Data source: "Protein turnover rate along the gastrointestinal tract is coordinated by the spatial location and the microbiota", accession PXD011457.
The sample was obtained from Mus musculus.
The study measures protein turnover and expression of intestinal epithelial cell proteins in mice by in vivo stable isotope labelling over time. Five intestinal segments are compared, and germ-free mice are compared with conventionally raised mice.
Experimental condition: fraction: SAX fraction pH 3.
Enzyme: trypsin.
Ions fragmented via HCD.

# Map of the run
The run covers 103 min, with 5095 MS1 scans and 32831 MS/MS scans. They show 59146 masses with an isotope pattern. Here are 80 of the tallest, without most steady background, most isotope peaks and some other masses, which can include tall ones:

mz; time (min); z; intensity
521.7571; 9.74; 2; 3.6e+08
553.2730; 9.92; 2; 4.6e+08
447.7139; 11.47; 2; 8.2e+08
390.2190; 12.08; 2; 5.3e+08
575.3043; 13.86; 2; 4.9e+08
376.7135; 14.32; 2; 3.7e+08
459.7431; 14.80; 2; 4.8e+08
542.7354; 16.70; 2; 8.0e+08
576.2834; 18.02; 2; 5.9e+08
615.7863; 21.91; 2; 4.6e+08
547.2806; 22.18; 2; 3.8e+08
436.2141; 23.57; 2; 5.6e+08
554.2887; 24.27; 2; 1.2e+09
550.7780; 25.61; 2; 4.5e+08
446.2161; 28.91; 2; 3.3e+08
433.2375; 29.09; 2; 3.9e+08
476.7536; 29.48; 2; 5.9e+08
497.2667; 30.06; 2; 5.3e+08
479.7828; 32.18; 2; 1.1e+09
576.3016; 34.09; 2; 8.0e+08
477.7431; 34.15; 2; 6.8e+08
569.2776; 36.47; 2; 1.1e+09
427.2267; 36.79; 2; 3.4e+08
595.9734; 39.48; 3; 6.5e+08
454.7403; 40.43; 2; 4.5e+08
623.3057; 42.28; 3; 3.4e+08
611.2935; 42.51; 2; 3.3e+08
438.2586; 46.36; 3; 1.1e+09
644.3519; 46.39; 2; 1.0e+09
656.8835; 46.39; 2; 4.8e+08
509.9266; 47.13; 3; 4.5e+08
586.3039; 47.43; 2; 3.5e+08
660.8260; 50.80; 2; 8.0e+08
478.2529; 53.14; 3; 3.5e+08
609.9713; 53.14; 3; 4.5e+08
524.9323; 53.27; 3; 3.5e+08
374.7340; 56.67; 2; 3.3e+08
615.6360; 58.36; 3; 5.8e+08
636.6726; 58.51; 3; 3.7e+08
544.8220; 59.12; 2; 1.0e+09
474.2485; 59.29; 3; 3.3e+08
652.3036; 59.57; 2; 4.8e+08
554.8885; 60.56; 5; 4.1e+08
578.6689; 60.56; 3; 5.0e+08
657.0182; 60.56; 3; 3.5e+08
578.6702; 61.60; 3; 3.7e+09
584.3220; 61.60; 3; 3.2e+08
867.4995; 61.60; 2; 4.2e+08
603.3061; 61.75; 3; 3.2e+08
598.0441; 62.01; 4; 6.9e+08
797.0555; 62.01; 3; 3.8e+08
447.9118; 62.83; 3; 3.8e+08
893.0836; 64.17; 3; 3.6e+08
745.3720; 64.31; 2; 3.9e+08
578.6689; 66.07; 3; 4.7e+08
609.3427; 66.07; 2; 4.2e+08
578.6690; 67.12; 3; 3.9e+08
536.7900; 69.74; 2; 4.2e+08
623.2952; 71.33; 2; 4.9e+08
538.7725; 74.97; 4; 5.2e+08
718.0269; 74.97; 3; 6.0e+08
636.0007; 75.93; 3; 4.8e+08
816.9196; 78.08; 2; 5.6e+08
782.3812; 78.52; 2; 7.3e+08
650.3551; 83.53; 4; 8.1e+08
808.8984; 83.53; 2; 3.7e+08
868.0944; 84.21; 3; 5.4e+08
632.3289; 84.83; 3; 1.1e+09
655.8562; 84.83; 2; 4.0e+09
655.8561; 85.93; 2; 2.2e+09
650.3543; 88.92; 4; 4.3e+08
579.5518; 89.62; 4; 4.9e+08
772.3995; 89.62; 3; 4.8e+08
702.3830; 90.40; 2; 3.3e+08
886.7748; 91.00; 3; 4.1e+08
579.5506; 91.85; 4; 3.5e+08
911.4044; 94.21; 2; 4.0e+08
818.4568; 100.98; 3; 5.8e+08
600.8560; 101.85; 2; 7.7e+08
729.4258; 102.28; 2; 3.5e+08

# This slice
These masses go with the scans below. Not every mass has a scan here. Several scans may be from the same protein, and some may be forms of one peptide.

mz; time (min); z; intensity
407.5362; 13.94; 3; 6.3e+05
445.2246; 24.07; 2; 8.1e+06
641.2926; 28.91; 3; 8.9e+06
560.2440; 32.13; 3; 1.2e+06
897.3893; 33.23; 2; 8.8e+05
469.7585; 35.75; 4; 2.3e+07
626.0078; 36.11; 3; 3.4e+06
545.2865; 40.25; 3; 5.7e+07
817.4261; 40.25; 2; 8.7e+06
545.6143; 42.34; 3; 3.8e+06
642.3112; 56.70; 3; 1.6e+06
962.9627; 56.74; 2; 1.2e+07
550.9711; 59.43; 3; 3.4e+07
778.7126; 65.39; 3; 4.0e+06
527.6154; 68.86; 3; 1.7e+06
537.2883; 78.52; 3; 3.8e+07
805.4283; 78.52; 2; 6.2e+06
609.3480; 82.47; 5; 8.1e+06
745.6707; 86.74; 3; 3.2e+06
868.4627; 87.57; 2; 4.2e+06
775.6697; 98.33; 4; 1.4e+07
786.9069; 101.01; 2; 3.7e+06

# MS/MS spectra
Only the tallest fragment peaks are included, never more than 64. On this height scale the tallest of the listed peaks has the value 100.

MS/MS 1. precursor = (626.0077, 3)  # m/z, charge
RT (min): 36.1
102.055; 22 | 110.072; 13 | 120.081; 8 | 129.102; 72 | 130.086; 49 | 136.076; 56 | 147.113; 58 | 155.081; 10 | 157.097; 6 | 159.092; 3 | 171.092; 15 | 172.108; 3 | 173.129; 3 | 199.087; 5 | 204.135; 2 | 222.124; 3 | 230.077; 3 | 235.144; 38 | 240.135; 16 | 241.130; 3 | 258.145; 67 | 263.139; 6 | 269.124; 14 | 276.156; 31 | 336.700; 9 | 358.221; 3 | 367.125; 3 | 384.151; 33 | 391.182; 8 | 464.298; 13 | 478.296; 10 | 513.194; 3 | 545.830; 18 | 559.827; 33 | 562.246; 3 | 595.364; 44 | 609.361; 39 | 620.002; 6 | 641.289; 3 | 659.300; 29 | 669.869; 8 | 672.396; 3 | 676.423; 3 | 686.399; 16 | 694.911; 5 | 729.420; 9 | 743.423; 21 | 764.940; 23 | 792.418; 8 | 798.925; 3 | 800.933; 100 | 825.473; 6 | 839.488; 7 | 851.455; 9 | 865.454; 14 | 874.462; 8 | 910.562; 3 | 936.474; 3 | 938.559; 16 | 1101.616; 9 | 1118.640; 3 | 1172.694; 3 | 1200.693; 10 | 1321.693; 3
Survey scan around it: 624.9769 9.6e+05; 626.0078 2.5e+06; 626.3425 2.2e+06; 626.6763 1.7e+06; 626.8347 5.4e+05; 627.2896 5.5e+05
Candidates: {"YVPRRAVLYVPGNDEK": "almost certain"}
Source protein: Citramalyl-CoA lyase, mitochondrial (Clybl, Q8R4N0)
Fragment ions:
| m/z | ion |
|---|---|
| 102.055 | imm E |
| 129.102 | y_1-18 |
| 130.086 | y_1-17 |
| 136.076 | imm Y |
| 147.113 | y_1 |
| 155.081 | internal PG |
| 230.077 | internal ND |
| 235.144 | a_2 |
| 258.145 | y_2-18 |
| 263.139 | b_2 |
| 269.124 | internal PGN |
| 276.156 | y_2 |
| 336.700 | b_5(2+) |
| 384.151 | internal PGND |
| 391.182 | y_3 |
| 478.296 | b_8(2+) |
| 513.194 | internal PGNDE |
| 559.827 | b_9(2+) |
| 562.246 | y_5 |
| 609.361 | b_10(2+) |
| 620.002 | p-18(3+) |
| 641.289 | y_6-18 |
| 659.300 | y_6 |
| 672.396 | b_5 |
| 686.399 | b_12(2+) |
| 792.418 | b_14-17(2+) |
| 798.925 | y_14-17(2+) |
| 800.933 | b_14(2+) |
| 825.473 | b_7-17 |
| 865.454 | b_15(2+) |
| 938.559 | b_8-17 |
| 1101.616 | b_9-17 |
| 1118.640 | b_9 |
| 1200.693 | b_10-17 |

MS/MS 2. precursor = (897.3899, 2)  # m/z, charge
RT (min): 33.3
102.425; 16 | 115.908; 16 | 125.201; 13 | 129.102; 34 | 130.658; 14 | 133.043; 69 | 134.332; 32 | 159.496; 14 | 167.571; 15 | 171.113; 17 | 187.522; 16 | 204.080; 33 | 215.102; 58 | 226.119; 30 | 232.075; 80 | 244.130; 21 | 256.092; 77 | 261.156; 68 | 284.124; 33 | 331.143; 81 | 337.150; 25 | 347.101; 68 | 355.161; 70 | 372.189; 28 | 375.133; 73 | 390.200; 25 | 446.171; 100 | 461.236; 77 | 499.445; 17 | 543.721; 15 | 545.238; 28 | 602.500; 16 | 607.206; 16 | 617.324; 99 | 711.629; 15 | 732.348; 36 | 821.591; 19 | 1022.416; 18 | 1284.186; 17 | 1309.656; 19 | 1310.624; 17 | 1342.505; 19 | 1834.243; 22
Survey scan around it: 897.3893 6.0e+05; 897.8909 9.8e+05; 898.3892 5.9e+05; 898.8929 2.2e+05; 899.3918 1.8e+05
Candidates: {"VDC(+57.02)AVLDC(+57.02)EDGVAENK": "almost certain"}
Source protein: Citramalyl-CoA lyase, mitochondrial (Clybl, Q8R4N0)
Fragment ions:
| m/z | ion |
|---|---|
| 129.102 | y_1-18 |
| 133.043 | imm C(cam) |
| 215.102 | b_2 |
| 244.130 | y_2-17 |
| 261.156 | y_2 |
| 331.143 | internal C(+57.02)AV |
| 347.101 | internal DC(+57.02)A |
| 372.189 | y_3-18 |
| 375.133 | b_3 |
| 390.200 | y_3 |
| 446.171 | b_4 |
| 461.236 | y_4 |
| 545.238 | b_5 |
| 617.324 | y_6 |
| 732.348 | y_7 |

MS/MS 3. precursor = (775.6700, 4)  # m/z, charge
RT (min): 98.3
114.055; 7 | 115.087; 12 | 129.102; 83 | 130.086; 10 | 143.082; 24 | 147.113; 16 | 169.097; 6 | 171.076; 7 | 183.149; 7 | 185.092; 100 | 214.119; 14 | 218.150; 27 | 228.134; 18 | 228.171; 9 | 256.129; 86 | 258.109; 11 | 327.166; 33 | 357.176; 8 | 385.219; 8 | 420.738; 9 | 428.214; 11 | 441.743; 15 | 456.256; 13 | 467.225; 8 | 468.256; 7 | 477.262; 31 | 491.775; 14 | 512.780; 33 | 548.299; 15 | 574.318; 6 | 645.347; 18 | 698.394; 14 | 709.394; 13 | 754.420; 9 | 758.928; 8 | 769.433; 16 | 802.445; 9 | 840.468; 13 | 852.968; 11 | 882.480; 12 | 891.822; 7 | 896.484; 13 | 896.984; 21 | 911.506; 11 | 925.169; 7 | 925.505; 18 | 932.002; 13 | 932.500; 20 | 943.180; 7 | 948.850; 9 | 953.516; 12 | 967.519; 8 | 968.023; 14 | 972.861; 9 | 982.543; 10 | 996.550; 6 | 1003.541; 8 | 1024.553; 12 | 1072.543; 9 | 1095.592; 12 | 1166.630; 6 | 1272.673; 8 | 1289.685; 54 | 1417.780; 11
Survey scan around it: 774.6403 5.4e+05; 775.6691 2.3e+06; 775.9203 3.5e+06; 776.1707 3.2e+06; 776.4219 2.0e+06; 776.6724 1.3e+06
Candidates: {"(+42.01)-AAAATGLRQAAAAAASTSVKPIFSRDLNEAK": "almost certain"}
Source protein: NADH dehydrogenase [ubiquinone] 1 alpha subcomplex subunit 6 (Ndufa6, Q9CQZ5)
Fragment ions:
| m/z | ion |
|---|---|
| 114.055 | b_1 |
| 115.087 | internal AA-28 |
| 129.102 | y_1-18 |
| 130.086 | y_1-17 |
| 143.082 | internal AA |
| 147.113 | y_1 |
| 185.092 | b_2 |
| 214.119 | internal AAA |
| 218.150 | y_2 |
| 228.134 | a_3 |
| 228.171 | internal VK |
| 256.129 | b_3 |
| 327.166 | b_4 |
| 357.176 | internal LNE |
| 385.219 | internal RDL |
| 428.214 | b_5 |
| 441.743 | b_9(2+) |
| 467.225 | b_6-18 |
| 468.256 | b_10-18(2+) |
| 477.262 | b_10(2+) |
| 512.780 | b_11(2+) |
| 548.299 | b_12(2+) |
| 574.318 | y_5 |
| 645.347 | y_11(2+) |
| 709.394 | y_12(2+) |
| 754.420 | b_8 |
| 758.928 | y_13(2+) |
| 802.445 | y_14(2+) |
| 852.968 | y_15(2+) |
| 882.480 | b_9 |
| 896.484 | y_16(2+) |
| 896.984 | b_20-18(2+) |
| 925.169 | y_27(3+) |
| 925.505 | y_27(3+) isotope |
| 932.002 | y_17(2+) |
| 932.500 | y_17(2+) isotope |
| 948.850 | y_28(3+) |
| 953.516 | b_10 |
| 967.519 | y_18(2+) |
| 968.023 | y_18(2+) isotope |
| 1024.553 | b_11 |
| 1095.592 | b_12 |
| 1166.630 | b_13 |
| 1289.685 | y_11 |
| 1417.780 | y_12 |

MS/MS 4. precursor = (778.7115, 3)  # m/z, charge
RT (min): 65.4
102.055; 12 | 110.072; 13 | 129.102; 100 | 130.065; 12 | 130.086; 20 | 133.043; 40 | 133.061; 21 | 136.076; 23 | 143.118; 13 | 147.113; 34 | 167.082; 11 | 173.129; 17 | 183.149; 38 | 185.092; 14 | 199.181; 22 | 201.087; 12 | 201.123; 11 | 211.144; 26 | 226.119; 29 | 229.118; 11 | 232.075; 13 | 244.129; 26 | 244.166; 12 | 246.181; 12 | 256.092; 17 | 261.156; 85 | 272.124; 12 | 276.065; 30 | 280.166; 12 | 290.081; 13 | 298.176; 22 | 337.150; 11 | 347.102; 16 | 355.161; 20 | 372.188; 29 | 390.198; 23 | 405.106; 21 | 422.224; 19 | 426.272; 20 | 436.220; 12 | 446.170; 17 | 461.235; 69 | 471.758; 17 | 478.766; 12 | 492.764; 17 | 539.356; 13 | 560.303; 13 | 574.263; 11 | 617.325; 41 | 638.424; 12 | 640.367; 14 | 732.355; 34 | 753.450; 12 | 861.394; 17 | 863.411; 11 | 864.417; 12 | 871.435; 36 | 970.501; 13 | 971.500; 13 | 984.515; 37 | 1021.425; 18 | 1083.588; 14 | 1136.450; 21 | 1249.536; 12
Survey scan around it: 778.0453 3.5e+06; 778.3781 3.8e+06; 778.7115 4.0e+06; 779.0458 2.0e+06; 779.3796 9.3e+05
Candidates: {"IPSLKVDC(+57.02)AVLDC(+57.02)EDGVAENK selected as M+2": "almost certain"}
Source protein: Citramalyl-CoA lyase, mitochondrial (Clybl, Q8R4N0)
Fragment ions:
| m/z | ion |
|---|---|
| 102.055 | imm E |
| 129.102 | y_1-18 |
| 130.086 | y_1-17 |
| 133.043 | imm C(cam) |
| 147.113 | y_1 |
| 167.082 | internal PS-18 |
| 173.129 | internal SL-28 |
| 183.149 | a_2 |
| 185.092 | internal PS |
| 201.087 | internal AE |
| 201.123 | internal SL |
| 211.144 | b_2 |
| 229.118 | internal LD |
| 232.075 | internal C(+57.02)A |
| 244.129 | y_2-17 |
| 261.156 | y_2 |
| 272.124 | internal DGV |
| 276.065 | internal DC(+57.02) |
| 280.166 | b_3-18 |
| 290.081 | internal C(+57.02)E |
| 298.176 | b_3 |
| 347.102 | internal DC(+57.02)A |
| 372.188 | y_3-18 |
| 390.198 | y_3 |
| 405.106 | internal DC(+57.02)E |
| 426.272 | internal PSLK |
| 446.170 | internal VDC(+57.02)A |
| 461.235 | y_4 |
| 492.764 | b_9(2+) |
| 539.356 | b_5 |
| 560.303 | y_5 |
| 617.325 | y_6 |
| 638.424 | b_6 |
| 640.367 | internal PSLKVD |
| 732.355 | y_7 |
| 753.450 | b_7 |
| 861.394 | y_8 |
| 984.515 | b_9 |
| 1021.425 | y_9 |
| 1083.588 | b_10 |
| 1136.450 | y_10 |
| 1249.536 | y_11 |

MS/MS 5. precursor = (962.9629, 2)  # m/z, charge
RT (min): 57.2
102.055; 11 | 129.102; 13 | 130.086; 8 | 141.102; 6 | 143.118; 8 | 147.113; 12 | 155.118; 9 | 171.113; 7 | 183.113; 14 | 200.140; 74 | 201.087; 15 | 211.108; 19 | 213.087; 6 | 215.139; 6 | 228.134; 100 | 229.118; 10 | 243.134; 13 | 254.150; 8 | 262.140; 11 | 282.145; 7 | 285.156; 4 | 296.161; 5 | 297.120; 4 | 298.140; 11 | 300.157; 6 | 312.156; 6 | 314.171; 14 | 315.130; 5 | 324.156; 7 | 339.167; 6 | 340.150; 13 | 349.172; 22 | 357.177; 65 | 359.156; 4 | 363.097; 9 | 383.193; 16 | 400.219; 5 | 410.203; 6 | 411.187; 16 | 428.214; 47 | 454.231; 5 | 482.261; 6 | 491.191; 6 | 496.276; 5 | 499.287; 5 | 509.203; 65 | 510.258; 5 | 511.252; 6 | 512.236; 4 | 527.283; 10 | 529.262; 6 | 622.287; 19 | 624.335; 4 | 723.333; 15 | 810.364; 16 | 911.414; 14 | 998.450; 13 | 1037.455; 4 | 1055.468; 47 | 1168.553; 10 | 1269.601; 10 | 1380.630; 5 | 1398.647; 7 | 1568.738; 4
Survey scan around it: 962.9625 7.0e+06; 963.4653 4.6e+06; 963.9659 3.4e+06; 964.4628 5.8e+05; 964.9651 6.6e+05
Candidates: {"NLEAVETLGSTSTIC(+57.02)SDK": "almost certain"}
Source protein: Sodium/potassium-transporting ATPase subunit alpha-1 (Atp1a1, Q8VDN2) (or a close relative)
Fragment ions:
| m/z | ion |
|---|---|
| 102.055 | imm E |
| 129.102 | y_1-18 |
| 130.086 | y_1-17 |
| 143.118 | internal AV-28 |
| 147.113 | y_1 |
| 171.113 | internal AV |
| 200.140 | a_2 |
| 201.087 | internal EA |
| 211.108 | b_2-17 |
| 215.139 | internal TL |
| 228.134 | b_2 |
| 229.118 | internal VE |
| 243.134 | internal LE |
| 262.140 | y_2 |
| 282.145 | internal EAV-18 |
| 296.161 | internal LEA-18 |
| 300.157 | internal EAV |
| 314.171 | internal LEA |
| 339.167 | b_3-18 |
| 340.150 | b_3-17 |
| 349.172 | y_3 |
| 357.177 | b_3 |
| 363.097 | internal C(+57.02)SD |
| 400.219 | a_4 |
| 410.203 | b_4-18 |
| 411.187 | b_4-17 |
| 428.214 | b_4 |
| 491.191 | y_4-18 |
| 499.287 | a_5 |
| 509.203 | y_4 |
| 510.258 | b_5-17 |
| 527.283 | b_5 |
| 622.287 | y_5 |
| 723.333 | y_6 |
| 810.364 | y_7 |
| 911.414 | y_8 |
| 998.450 | y_9 |
| 1037.455 | y_10-18 |
| 1055.468 | y_10 |
| 1168.553 | y_11 |
| 1269.601 | y_12 |
| 1380.630 | y_13-18 |
| 1398.647 | y_13 |
| 1568.738 | y_15 |

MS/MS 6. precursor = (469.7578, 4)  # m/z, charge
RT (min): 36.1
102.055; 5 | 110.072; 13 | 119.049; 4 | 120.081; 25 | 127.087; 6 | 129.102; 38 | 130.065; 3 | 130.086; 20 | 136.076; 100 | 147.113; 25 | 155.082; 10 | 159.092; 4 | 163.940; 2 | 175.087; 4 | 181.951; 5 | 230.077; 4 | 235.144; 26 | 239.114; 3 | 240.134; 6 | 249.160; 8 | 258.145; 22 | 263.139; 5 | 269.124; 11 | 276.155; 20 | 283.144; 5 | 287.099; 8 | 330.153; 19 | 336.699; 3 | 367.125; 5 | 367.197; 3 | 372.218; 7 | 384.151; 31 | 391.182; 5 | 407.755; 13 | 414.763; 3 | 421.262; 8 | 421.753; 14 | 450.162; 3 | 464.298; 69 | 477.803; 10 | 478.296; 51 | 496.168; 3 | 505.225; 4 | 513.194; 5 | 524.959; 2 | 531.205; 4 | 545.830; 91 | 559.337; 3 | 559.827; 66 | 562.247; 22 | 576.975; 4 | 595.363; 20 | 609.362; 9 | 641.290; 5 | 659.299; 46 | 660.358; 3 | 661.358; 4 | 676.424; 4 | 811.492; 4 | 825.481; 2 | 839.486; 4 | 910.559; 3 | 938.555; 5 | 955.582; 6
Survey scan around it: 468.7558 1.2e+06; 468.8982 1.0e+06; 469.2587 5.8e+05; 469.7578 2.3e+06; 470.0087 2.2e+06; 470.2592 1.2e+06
The same neutral mass as scan 1, in a different charge state and at about the same time. Shared peaks include that scan's b_8(2+), b_9(2+), b_10(2+), y_1, y_2, y_3, y_5 and y_6.
Candidates: {"YVPRRAVLYVPGNDEK": "almost certain"}
Source protein: Citramalyl-CoA lyase, mitochondrial (Clybl, Q8R4N0)
Fragment ions:
| m/z | ion |
|---|---|
| 102.055 | imm E |
| 127.087 | internal PG-28 |
| 129.102 | y_1-18 |
| 130.086 | y_1-17 |
| 136.076 | imm Y |
| 147.113 | y_1 |
| 155.082 | internal PG |
| 230.077 | internal ND |
| 235.144 | a_2 |
| 258.145 | y_2-18 |
| 263.139 | b_2 |
| 269.124 | internal PGN |
| 276.155 | y_2 |
| 287.099 | internal GND |
| 330.153 | y_6(2+) |
| 336.699 | b_5(2+) |
| 372.218 | b_6(2+) |
| 384.151 | internal PGND |
| 391.182 | y_3 |
| 421.753 | b_7(2+) |
| 478.296 | b_8(2+) |
| 505.225 | y_4 |
| 513.194 | internal PGNDE |
| 559.827 | b_9(2+) |
| 562.247 | y_5 |
| 609.362 | b_10(2+) |
| 641.290 | y_6-18 |
| 659.299 | y_6 |
| 938.555 | b_8-17 |
| 955.582 | b_8 |

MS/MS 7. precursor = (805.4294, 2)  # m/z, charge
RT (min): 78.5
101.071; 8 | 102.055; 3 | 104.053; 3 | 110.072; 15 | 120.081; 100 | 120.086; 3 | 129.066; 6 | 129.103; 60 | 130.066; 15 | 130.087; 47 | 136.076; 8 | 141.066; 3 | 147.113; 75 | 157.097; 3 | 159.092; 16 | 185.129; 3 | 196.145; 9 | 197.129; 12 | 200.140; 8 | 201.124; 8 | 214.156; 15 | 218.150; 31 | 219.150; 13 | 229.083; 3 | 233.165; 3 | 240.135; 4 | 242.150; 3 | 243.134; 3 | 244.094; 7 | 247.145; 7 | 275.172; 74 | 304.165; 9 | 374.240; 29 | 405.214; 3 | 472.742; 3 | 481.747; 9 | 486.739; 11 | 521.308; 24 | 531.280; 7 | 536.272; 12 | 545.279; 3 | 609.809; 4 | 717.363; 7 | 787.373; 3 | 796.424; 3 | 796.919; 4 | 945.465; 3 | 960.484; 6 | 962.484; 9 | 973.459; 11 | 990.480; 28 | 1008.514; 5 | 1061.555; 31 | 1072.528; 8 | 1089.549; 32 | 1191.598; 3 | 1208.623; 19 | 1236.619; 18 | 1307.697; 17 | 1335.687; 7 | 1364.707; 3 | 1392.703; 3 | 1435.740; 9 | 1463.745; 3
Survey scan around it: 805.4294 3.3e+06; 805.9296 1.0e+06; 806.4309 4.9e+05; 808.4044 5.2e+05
Candidates: {"QLGFRDSWVFVGAK": "almost certain"}
Source protein: Protein FAM3D (Fam3d, P97805)
Fragment ions:
| m/z | ion |
|---|---|
| 101.071 | a_1 |
| 120.081 | imm F |
| 129.066 | internal GA |
| 129.103 | y_1-18 |
| 130.087 | y_1-17 |
| 147.113 | y_1 |
| 157.097 | internal VG |
| 159.092 | imm W |
| 200.140 | y_2-18 |
| 201.124 | y_2-17 |
| 214.156 | a_2 |
| 218.150 | y_2 |
| 219.150 | internal VF-28 |
| 242.150 | b_2 |
| 247.145 | internal VF |
| 275.172 | y_3 |
| 304.165 | internal FVG |
| 374.240 | y_4 |
| 486.739 | b_8-18(2+) |
| 521.308 | y_5 |
| 536.272 | b_9-18(2+) |
| 545.279 | b_9(2+) |
| 609.809 | b_10-18(2+) |
| 717.363 | b_6 |
| 787.373 | b_7-17 |
| 796.424 | p-18(2+) |
| 796.919 | p-17(2+) |
| 962.484 | a_8 |
| 973.459 | b_8-17 |
| 990.480 | b_8 |
| 1008.514 | y_9 |
| 1061.555 | a_9 |
| 1072.528 | b_9-17 |
| 1089.549 | b_9 |
| 1208.623 | a_10 |
| 1236.619 | b_10 |
| 1307.697 | a_11 |
| 1335.687 | b_11 |
| 1364.707 | a_12 |
| 1392.703 | b_12 |
| 1463.745 | b_13 |

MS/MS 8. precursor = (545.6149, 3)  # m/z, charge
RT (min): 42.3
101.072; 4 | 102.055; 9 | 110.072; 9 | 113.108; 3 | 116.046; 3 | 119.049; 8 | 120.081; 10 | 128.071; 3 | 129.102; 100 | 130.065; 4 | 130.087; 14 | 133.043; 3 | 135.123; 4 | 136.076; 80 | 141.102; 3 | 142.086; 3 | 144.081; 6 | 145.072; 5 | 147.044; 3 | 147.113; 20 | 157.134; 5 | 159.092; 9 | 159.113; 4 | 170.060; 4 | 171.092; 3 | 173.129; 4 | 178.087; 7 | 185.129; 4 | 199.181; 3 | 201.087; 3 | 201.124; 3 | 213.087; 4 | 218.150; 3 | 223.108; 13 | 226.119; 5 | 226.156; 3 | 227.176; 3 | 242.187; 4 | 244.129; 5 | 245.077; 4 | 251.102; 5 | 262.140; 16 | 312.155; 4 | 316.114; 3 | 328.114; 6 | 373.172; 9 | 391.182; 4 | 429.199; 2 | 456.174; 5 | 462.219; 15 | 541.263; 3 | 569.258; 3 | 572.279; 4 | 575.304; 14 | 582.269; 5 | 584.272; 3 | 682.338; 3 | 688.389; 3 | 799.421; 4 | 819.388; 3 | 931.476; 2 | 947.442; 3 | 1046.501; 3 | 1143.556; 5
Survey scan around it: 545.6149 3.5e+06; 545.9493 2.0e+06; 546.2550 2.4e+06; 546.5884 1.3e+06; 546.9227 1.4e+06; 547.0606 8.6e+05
Candidates: {"YSLKPN(+0.98)DQILAEDK": "almost certain"}
Source protein: Adenosine kinase (Adk, P55264)
Fragment ions:
| m/z | ion |
|---|---|
| 101.072 | imm Q |
| 102.055 | imm E |
| 129.102 | y_1-18 |
| 130.087 | y_1-17 |
| 136.076 | imm Y |
| 147.113 | y_1 |
| 157.134 | internal LA-28 |
| 173.129 | internal SL-28 |
| 185.129 | internal LA |
| 199.181 | internal IL-28 |
| 201.087 | internal AE |
| 201.124 | internal SL |
| 213.087 | internal PN(+0.98) |
| 223.108 | a_2 |
| 226.156 | internal KP |
| 227.176 | internal IL |
| 242.187 | internal LK |
| 244.129 | y_2-18 |
| 245.077 | internal ED |
| 251.102 | b_2 |
| 262.140 | y_2 |
| 316.114 | internal AED |
| 328.114 | internal PN(+0.98)D |
| 373.172 | y_3-18 |
| 391.182 | y_3 |
| 429.199 | internal LAED |
| 456.174 | internal PN(+0.98)DQ |
| 462.219 | y_4 |
| 569.258 | internal PN(+0.98)DQI |
| 572.279 | y_10(2+) |
| 575.304 | y_5 |
| 682.338 | internal PN(+0.98)DQIL |
| 688.389 | y_6 |
| 799.421 | y_7-17 |
| 819.388 | b_7 |
| 931.476 | y_8 |
| 947.442 | b_8 |
| 1046.501 | y_9 |
| 1143.556 | y_10 |

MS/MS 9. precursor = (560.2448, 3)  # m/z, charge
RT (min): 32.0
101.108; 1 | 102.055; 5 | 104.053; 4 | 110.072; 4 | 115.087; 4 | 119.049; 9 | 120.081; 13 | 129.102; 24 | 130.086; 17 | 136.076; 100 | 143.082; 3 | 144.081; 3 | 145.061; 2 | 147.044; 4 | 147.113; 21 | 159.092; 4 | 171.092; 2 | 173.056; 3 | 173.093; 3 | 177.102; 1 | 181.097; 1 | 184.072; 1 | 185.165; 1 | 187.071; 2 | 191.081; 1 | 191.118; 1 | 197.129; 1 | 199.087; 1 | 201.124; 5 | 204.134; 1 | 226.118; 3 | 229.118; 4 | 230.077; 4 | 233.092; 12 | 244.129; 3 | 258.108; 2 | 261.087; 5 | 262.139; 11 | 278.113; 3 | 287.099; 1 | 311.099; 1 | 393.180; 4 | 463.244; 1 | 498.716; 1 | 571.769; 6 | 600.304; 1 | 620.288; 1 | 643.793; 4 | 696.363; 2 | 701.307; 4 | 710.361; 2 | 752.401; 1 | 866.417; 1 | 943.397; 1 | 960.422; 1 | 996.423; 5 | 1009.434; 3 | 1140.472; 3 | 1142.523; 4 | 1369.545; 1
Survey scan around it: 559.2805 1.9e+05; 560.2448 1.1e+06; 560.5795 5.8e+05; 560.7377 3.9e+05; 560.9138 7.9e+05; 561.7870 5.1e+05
Candidates: {"YNDGSPGREFYMDK": "highly likely"}
Source protein: Choline transporter-like protein (Slc44a1, A2AMH5)
Fragment ions:
| m/z | ion |
|---|---|
| 101.108 | imm K |
| 102.055 | imm E |
| 104.053 | imm M |
| 120.081 | imm F |
| 129.102 | y_1-18 |
| 130.086 | y_1-17 |
| 136.076 | imm Y |
| 145.061 | internal GS |
| 147.113 | y_1 |
| 173.056 | internal DG |
| 230.077 | internal ND |
| 244.129 | y_2-18 |
| 261.087 | b_2-17 |
| 262.139 | y_2 |
| 278.113 | b_2 |
| 287.099 | internal NDG |
| 393.180 | y_3 |
| 571.769 | y_9(2+) |
| 643.793 | y_11(2+) |
| 701.307 | y_12(2+) |
| 1142.523 | y_9 |

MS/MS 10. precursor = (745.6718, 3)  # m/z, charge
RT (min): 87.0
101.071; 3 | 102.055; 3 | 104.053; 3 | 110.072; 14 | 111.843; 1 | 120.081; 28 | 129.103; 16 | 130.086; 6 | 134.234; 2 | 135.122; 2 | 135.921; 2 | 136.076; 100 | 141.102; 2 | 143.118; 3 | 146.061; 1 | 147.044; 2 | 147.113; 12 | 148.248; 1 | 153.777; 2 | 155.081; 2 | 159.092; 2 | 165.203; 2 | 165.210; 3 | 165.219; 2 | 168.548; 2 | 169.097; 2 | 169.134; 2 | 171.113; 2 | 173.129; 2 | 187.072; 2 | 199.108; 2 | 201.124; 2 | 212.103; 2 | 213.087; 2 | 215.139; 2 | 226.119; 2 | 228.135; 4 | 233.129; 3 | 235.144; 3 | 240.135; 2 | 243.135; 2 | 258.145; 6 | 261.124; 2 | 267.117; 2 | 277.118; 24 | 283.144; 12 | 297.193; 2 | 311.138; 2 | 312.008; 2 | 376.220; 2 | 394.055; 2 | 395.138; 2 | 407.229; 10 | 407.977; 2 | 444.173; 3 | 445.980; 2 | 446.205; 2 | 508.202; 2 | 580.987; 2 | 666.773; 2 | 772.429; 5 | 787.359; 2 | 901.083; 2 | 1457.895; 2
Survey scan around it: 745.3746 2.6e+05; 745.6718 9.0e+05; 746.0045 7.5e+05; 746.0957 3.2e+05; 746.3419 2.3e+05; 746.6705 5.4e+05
Candidates: no confident match

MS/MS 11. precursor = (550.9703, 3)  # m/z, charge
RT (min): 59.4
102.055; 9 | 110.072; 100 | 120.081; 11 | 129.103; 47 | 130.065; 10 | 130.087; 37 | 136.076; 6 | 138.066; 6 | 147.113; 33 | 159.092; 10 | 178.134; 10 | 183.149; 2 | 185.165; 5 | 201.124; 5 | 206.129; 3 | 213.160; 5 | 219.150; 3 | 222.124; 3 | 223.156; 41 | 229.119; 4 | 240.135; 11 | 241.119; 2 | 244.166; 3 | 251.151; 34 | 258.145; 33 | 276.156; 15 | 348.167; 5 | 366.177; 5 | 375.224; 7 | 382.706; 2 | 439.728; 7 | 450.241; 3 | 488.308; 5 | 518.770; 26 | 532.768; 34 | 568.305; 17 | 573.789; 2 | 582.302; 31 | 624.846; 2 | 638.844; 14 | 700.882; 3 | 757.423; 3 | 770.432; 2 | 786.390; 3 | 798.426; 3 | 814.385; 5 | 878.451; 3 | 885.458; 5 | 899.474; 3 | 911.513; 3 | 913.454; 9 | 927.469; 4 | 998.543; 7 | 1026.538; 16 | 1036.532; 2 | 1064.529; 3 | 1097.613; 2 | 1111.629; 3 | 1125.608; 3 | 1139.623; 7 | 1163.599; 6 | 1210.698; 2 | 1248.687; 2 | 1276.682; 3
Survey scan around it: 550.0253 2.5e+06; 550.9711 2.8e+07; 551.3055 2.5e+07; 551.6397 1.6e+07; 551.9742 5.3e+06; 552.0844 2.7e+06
Candidates: {"HLDLERNWVLVEK": "almost certain"}
Source protein: Adenosine kinase (Adk, P55264)
Fragment ions:
| m/z | ion |
|---|---|
| 102.055 | imm E |
| 110.072 | imm H |
| 129.103 | y_1-18 |
| 130.087 | y_1-17 |
| 147.113 | y_1 |
| 159.092 | imm W |
| 185.165 | internal VL-28 |
| 201.124 | internal LD-28 |
| 213.160 | internal VL |
| 223.156 | a_2 |
| 229.119 | internal LD |
| 240.135 | b_4(2+) |
| 251.151 | b_2 |
| 258.145 | y_2-18 |
| 276.156 | y_2 |
| 348.167 | b_3-18 |
| 366.177 | b_3 |
| 375.224 | y_3 |
| 382.706 | b_6(2+) |
| 439.728 | b_7(2+) |
| 488.308 | y_4 |
| 532.768 | b_8(2+) |
| 573.789 | b_9-17(2+) |
| 582.302 | b_9(2+) |
| 638.844 | b_10(2+) |
| 700.882 | y_11(2+) |
| 757.423 | y_12(2+) |
| 878.451 | b_7 |
| 1036.532 | a_8 |
| 1064.529 | b_8 |
| 1163.599 | b_9 |
| 1248.687 | a_10 |
| 1276.682 | b_10 |

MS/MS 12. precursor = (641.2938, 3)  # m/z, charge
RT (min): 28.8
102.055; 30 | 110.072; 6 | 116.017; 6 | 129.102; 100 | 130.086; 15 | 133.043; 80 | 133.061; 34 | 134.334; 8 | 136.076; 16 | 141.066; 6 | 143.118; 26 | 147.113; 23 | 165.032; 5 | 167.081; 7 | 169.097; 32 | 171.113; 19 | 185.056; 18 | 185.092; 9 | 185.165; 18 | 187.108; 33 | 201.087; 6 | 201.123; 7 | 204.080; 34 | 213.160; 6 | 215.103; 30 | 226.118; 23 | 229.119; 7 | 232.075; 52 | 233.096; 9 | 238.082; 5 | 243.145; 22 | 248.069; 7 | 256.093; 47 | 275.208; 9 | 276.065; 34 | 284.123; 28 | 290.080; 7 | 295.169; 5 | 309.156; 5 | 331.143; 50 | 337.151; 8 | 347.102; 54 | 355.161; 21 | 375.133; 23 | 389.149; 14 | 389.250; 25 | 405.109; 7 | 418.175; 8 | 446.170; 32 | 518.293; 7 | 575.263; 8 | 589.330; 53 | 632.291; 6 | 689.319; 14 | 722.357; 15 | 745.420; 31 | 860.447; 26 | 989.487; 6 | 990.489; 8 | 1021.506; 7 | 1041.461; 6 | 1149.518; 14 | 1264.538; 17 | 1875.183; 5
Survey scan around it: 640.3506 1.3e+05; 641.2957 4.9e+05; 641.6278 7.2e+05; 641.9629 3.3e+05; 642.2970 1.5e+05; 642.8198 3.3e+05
Against scan 2, this peptide measures about 128.09 Da heavier. Shared peaks include that scan's b_2, b_3 and b_4. Moved by the same mass: scan 2's y_2 to 389.250 (y_3 here), y_3 to 518.293 (y_4 here), y_4 to 589.330 (y_5 here), y_6 to 745.420 (y_7 here), y_7 to 860.447 (y_8 here).
Candidates: {"VDC(+57.02)AVLDC(+57.02)EDGVAENKK": "almost certain"}
Source protein: Citramalyl-CoA lyase, mitochondrial (Clybl, Q8R4N0)
Fragment ions:
| m/z | ion |
|---|---|
| 102.055 | imm E |
| 129.102 | y_1-18 |
| 130.086 | y_1-17 |
| 133.043 | imm C(cam) |
| 147.113 | y_1 |
| 187.108 | a_2 |
| 215.103 | b_2 |
| 275.208 | y_2 |
| 295.169 | y_5(2+) |
| 331.143 | internal C(+57.02)AV |
| 347.102 | internal DC(+57.02)A |
| 375.133 | b_3 |
| 389.149 | internal LDC(+57.02) |
| 389.250 | y_3 |
| 405.109 | internal DC(+57.02)E |
| 418.175 | a_4 |
| 446.170 | b_4 |
| 518.293 | y_4 |
| 575.263 | y_10(2+) |
| 589.330 | y_5 |
| 689.319 | y_12(2+) |
| 745.420 | y_7 |
| 860.447 | y_8 |
| 989.487 | y_9 |
| 1149.518 | y_10 |
| 1264.538 | y_11 |

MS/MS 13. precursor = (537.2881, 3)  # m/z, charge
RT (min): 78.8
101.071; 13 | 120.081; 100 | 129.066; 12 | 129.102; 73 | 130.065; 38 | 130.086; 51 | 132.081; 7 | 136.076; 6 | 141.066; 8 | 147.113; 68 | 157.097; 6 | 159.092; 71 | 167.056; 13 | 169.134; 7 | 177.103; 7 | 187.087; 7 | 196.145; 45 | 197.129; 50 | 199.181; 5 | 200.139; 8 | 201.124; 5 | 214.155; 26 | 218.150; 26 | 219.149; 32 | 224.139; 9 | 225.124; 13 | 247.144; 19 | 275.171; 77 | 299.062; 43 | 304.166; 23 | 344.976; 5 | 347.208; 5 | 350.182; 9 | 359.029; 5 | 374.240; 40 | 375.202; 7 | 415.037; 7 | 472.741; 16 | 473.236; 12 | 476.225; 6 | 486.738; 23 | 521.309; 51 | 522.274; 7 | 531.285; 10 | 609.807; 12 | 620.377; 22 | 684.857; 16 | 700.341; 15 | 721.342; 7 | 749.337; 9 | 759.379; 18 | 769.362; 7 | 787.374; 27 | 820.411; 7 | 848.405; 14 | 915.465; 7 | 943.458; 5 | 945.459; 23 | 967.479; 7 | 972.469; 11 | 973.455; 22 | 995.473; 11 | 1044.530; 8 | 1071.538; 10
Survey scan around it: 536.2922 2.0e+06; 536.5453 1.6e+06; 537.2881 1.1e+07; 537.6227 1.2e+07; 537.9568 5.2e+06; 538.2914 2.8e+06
Same neutral mass as scan 7, in a different charge state and at about the same time. The peaks in common include that scan's y_1, y_2, y_3, y_4 and y_5.
Candidates: {"QLGFRDSWVFVGAK": "almost certain"}
Source protein: Protein FAM3D (Fam3d, P97805)
Fragment ions:
| m/z | ion |
|---|---|
| 101.071 | a_1 |
| 120.081 | imm F |
| 129.066 | internal GA |
| 129.102 | y_1-18 |
| 130.086 | y_1-17 |
| 147.113 | y_1 |
| 157.097 | internal VG |
| 159.092 | imm W |
| 200.139 | y_2-18 |
| 201.124 | y_2-17 |
| 214.155 | a_2 |
| 218.150 | y_2 |
| 219.149 | internal VF-28 |
| 224.139 | b_2-18 |
| 225.124 | b_2-17 |
| 247.144 | internal VF |
| 275.171 | y_3 |
| 304.166 | internal FVG |
| 350.182 | b_6-18(2+) |
| 374.240 | y_4 |
| 375.202 | internal FVGA |
| 476.225 | internal GFRD |
| 486.738 | b_8-18(2+) |
| 521.309 | y_5 |
| 531.285 | p-18(3+) |
| 609.807 | b_10-18(2+) |
| 620.377 | y_6 |
| 684.857 | y_12(2+) |
| 700.341 | b_6-17 |
| 787.374 | b_7-17 |
| 972.469 | b_8-18 |
| 973.455 | b_8-17 |
| 1071.538 | b_9-18 |

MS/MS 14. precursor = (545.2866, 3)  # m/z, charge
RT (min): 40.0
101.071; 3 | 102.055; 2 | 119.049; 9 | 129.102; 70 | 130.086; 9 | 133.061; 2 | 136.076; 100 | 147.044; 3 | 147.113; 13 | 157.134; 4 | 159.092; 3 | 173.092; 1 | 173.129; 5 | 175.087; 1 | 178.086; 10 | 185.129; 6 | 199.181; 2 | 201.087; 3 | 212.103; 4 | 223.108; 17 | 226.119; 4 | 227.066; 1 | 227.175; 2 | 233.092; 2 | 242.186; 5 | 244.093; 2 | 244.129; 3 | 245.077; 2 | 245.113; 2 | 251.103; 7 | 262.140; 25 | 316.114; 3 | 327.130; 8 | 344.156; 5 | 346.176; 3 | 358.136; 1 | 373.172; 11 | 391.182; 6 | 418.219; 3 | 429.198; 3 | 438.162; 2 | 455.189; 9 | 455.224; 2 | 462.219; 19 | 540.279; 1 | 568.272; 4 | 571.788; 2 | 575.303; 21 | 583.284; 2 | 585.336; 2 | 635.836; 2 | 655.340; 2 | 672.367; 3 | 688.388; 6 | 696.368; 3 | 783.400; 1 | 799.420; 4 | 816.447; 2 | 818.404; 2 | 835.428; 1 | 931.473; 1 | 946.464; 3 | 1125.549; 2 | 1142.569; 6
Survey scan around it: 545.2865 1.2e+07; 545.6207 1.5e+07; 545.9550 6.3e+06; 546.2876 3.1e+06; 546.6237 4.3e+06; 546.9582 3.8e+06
Against scan 8, the neutral mass is about 0.98 Da lighter. Recurring here: scan 8's b_2, y_1, y_2, y_3, y_4, y_5, y_6 and y_8. Shifted by that mass, divided by the ion's charge: that scan's b_7 to 818.404, b_8 to 946.464, y_10 to 1142.569, y_10(2+) to 571.788.
Candidates: {"YSLKPNDQILAEDK": "almost certain"}
Source protein: Adenosine kinase (Adk, P55264)
Fragment ions:
| m/z | ion |
|---|---|
| 101.071 | imm Q |
| 102.055 | imm E |
| 129.102 | y_1-18 |
| 130.086 | y_1-17 |
| 136.076 | imm Y |
| 147.113 | y_1 |
| 157.134 | internal LA-28 |
| 173.092 | internal AE-28 |
| 185.129 | internal LA |
| 199.181 | internal IL-28 |
| 201.087 | internal AE |
| 212.103 | internal PN |
| 223.108 | a_2 |
| 227.066 | internal ED-18 |
| 227.175 | internal IL |
| 233.092 | b_2-18 |
| 242.186 | internal LK |
| 244.093 | internal DQ |
| 244.129 | y_2-18 |
| 245.077 | internal ED |
| 245.113 | y_2-17 |
| 251.103 | b_2 |
| 262.140 | y_2 |
| 316.114 | internal AED |
| 327.130 | internal PND |
| 346.176 | b_3-18 |
| 358.136 | internal NDQ |
| 373.172 | y_3-18 |
| 391.182 | y_3 |
| 429.198 | internal LAED |
| 455.189 | internal PNDQ |
| 455.224 | internal KPND |
| 462.219 | y_4 |
| 568.272 | internal PNDQI |
| 571.788 | y_10(2+) |
| 575.303 | y_5 |
| 635.836 | y_11(2+) |
| 688.388 | y_6 |
| 799.420 | y_7-17 |
| 816.447 | y_7 |
| 818.404 | b_7 |
| 931.473 | y_8 |
| 946.464 | b_8 |
| 1125.549 | y_10-17 |
| 1142.569 | y_10 |

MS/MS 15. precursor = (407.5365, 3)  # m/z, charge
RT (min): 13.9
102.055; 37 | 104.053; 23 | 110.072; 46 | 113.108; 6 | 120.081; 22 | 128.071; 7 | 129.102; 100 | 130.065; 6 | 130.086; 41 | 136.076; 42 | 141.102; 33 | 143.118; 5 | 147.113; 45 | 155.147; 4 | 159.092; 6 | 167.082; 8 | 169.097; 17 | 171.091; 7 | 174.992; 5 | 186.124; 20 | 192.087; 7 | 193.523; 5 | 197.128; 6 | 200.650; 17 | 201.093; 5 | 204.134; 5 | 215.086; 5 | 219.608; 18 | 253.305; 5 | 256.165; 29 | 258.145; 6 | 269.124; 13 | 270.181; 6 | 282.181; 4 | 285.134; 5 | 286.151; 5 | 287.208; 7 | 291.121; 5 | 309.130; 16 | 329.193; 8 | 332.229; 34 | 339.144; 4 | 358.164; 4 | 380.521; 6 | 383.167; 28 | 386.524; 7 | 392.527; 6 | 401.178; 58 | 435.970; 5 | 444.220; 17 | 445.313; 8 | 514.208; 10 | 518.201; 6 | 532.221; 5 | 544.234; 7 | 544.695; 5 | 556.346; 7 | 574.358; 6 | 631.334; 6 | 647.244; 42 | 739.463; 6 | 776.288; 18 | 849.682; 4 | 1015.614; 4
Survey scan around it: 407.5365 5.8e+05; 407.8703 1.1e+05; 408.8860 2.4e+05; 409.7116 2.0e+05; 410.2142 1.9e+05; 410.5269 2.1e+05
Candidates: {"ERDMDELK(+57.02)K": "more likely than not"}
Source protein: Sodium/potassium-transporting ATPase subunit alpha-1 (Atp1a1, Q8VDN2), if the peptide is right
Fragment ions:
| m/z | ion |
|---|---|
| 102.055 | a_1 |
| 104.053 | imm M |
| 129.102 | y_1-18 |
| 130.086 | y_1-17 |
| 147.113 | y_1 |
| 192.087 | b_3-18(2+) |
| 201.093 | b_3(2+) |
| 269.124 | b_2-17 |
| 286.151 | b_2 |
| 332.229 | y_2 |
| 383.167 | b_3-18 |
| 401.178 | b_3 |
| 445.313 | y_3 |
| 514.208 | b_4-18 |
| 518.201 | internal RDMD |
| 532.221 | b_4 |
| 556.346 | y_4-18 |
| 574.358 | y_4 |
| 647.244 | b_5 |
| 776.288 | b_6 |

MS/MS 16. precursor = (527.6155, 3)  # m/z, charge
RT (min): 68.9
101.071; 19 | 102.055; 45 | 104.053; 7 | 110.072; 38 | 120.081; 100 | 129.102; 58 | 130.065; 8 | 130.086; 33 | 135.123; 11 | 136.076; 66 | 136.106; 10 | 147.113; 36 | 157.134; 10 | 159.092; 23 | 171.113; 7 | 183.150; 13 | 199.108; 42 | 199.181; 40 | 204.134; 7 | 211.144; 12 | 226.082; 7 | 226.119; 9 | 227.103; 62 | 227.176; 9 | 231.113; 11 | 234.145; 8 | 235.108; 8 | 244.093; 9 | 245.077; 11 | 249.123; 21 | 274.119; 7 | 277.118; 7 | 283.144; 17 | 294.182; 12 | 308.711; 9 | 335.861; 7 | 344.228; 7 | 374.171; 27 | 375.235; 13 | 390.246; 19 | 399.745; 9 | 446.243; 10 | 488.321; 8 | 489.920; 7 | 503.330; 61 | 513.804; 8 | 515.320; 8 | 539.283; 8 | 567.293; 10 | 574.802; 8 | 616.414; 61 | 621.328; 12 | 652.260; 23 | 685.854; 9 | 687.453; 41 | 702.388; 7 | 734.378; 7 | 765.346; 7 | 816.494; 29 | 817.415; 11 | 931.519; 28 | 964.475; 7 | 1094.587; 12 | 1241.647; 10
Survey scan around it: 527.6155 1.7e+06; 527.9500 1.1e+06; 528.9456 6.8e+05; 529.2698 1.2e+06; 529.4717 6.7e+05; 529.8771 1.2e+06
Candidates: {"LPEFYDEALLRSK": "almost certain"}
Source protein: Ubiquitin-protein ligase E3C (Ube3c, Q80U95)
Fragment ions:
| m/z | ion |
|---|---|
| 102.055 | imm E |
| 120.081 | imm F |
| 129.102 | y_1-18 |
| 130.086 | y_1-17 |
| 136.076 | imm Y |
| 147.113 | y_1 |
| 183.150 | a_2 |
| 199.108 | internal PE-28 |
| 199.181 | internal LL-28 |
| 211.144 | b_2 |
| 227.103 | internal PE |
| 227.176 | internal LL |
| 234.145 | y_2 |
| 245.077 | internal DE |
| 249.123 | internal EF-28 |
| 277.118 | internal EF |
| 308.711 | y_5(2+) |
| 344.228 | y_6(2+) |
| 374.171 | internal PEF |
| 390.246 | y_3 |
| 399.745 | y_7-18(2+) |
| 489.920 | y_12(3+) |
| 503.330 | y_4 |
| 539.283 | y_9-17(2+) |
| 616.414 | y_5 |
| 621.328 | y_10(2+) |
| 652.260 | internal PEFYD |
| 685.854 | y_11(2+) |
| 687.453 | y_6 |
| 734.378 | y_12(2+) |
| 765.346 | b_6 |
| 816.494 | y_7 |
| 931.519 | y_8 |
| 1094.587 | y_9 |
| 1241.647 | y_10 |

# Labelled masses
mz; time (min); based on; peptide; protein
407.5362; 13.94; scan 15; ERDMDELK(+57.02)K (uncertain); Atp1a1, if the peptide is right
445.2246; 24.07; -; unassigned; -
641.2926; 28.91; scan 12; VDC(+57.02)AVLDC(+57.02)EDGVAENKK; Clybl
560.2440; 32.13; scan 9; YNDGSPGREFYMDK; Slc44a1
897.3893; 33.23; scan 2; VDC(+57.02)AVLDC(+57.02)EDGVAENK; Clybl
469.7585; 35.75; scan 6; YVPRRAVLYVPGNDEK; Clybl
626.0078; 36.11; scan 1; YVPRRAVLYVPGNDEK; Clybl
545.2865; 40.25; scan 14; YSLKPNDQILAEDK; Adk
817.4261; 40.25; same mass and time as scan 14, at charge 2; YSLKPNDQILAEDK; Adk
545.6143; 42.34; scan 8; YSLKPN(+0.98)DQILAEDK; Adk
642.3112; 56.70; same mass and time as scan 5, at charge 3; NLEAVETLGSTSTIC(+57.02)SDK; Atp1a1 (or a close relative)
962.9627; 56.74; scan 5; NLEAVETLGSTSTIC(+57.02)SDK; Atp1a1 (or a close relative)
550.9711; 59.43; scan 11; HLDLERNWVLVEK; Adk
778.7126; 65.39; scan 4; IPSLKVDC(+57.02)AVLDC(+57.02)EDGVAENK selected as M+2; Clybl
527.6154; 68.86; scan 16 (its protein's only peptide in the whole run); LPEFYDEALLRSK; Ube3c (rests on one peptide)
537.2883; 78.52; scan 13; QLGFRDSWVFVGAK; Fam3d
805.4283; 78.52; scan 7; QLGFRDSWVFVGAK; Fam3d
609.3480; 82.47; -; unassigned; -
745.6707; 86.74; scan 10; unassigned; -
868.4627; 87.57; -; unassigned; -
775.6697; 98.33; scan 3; (+42.01)-AAAATGLRQAAAAAASTSVKPIFSRDLNEAK; Ndufa6
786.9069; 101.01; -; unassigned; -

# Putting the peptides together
- Scans 1, 2, 4, 6 and 12: 4 peptides of Citramalyl-CoA lyase, mitochondrial (Clybl, Q8R4N0). These scans cover residues 40-55 and 60-81 of its 338 residues.
- Scans 8, 11 and 14: 2 peptides of Adenosine kinase (Adk, P55264). These scans cover residues 47-60 and 165-177 of its 361 residues.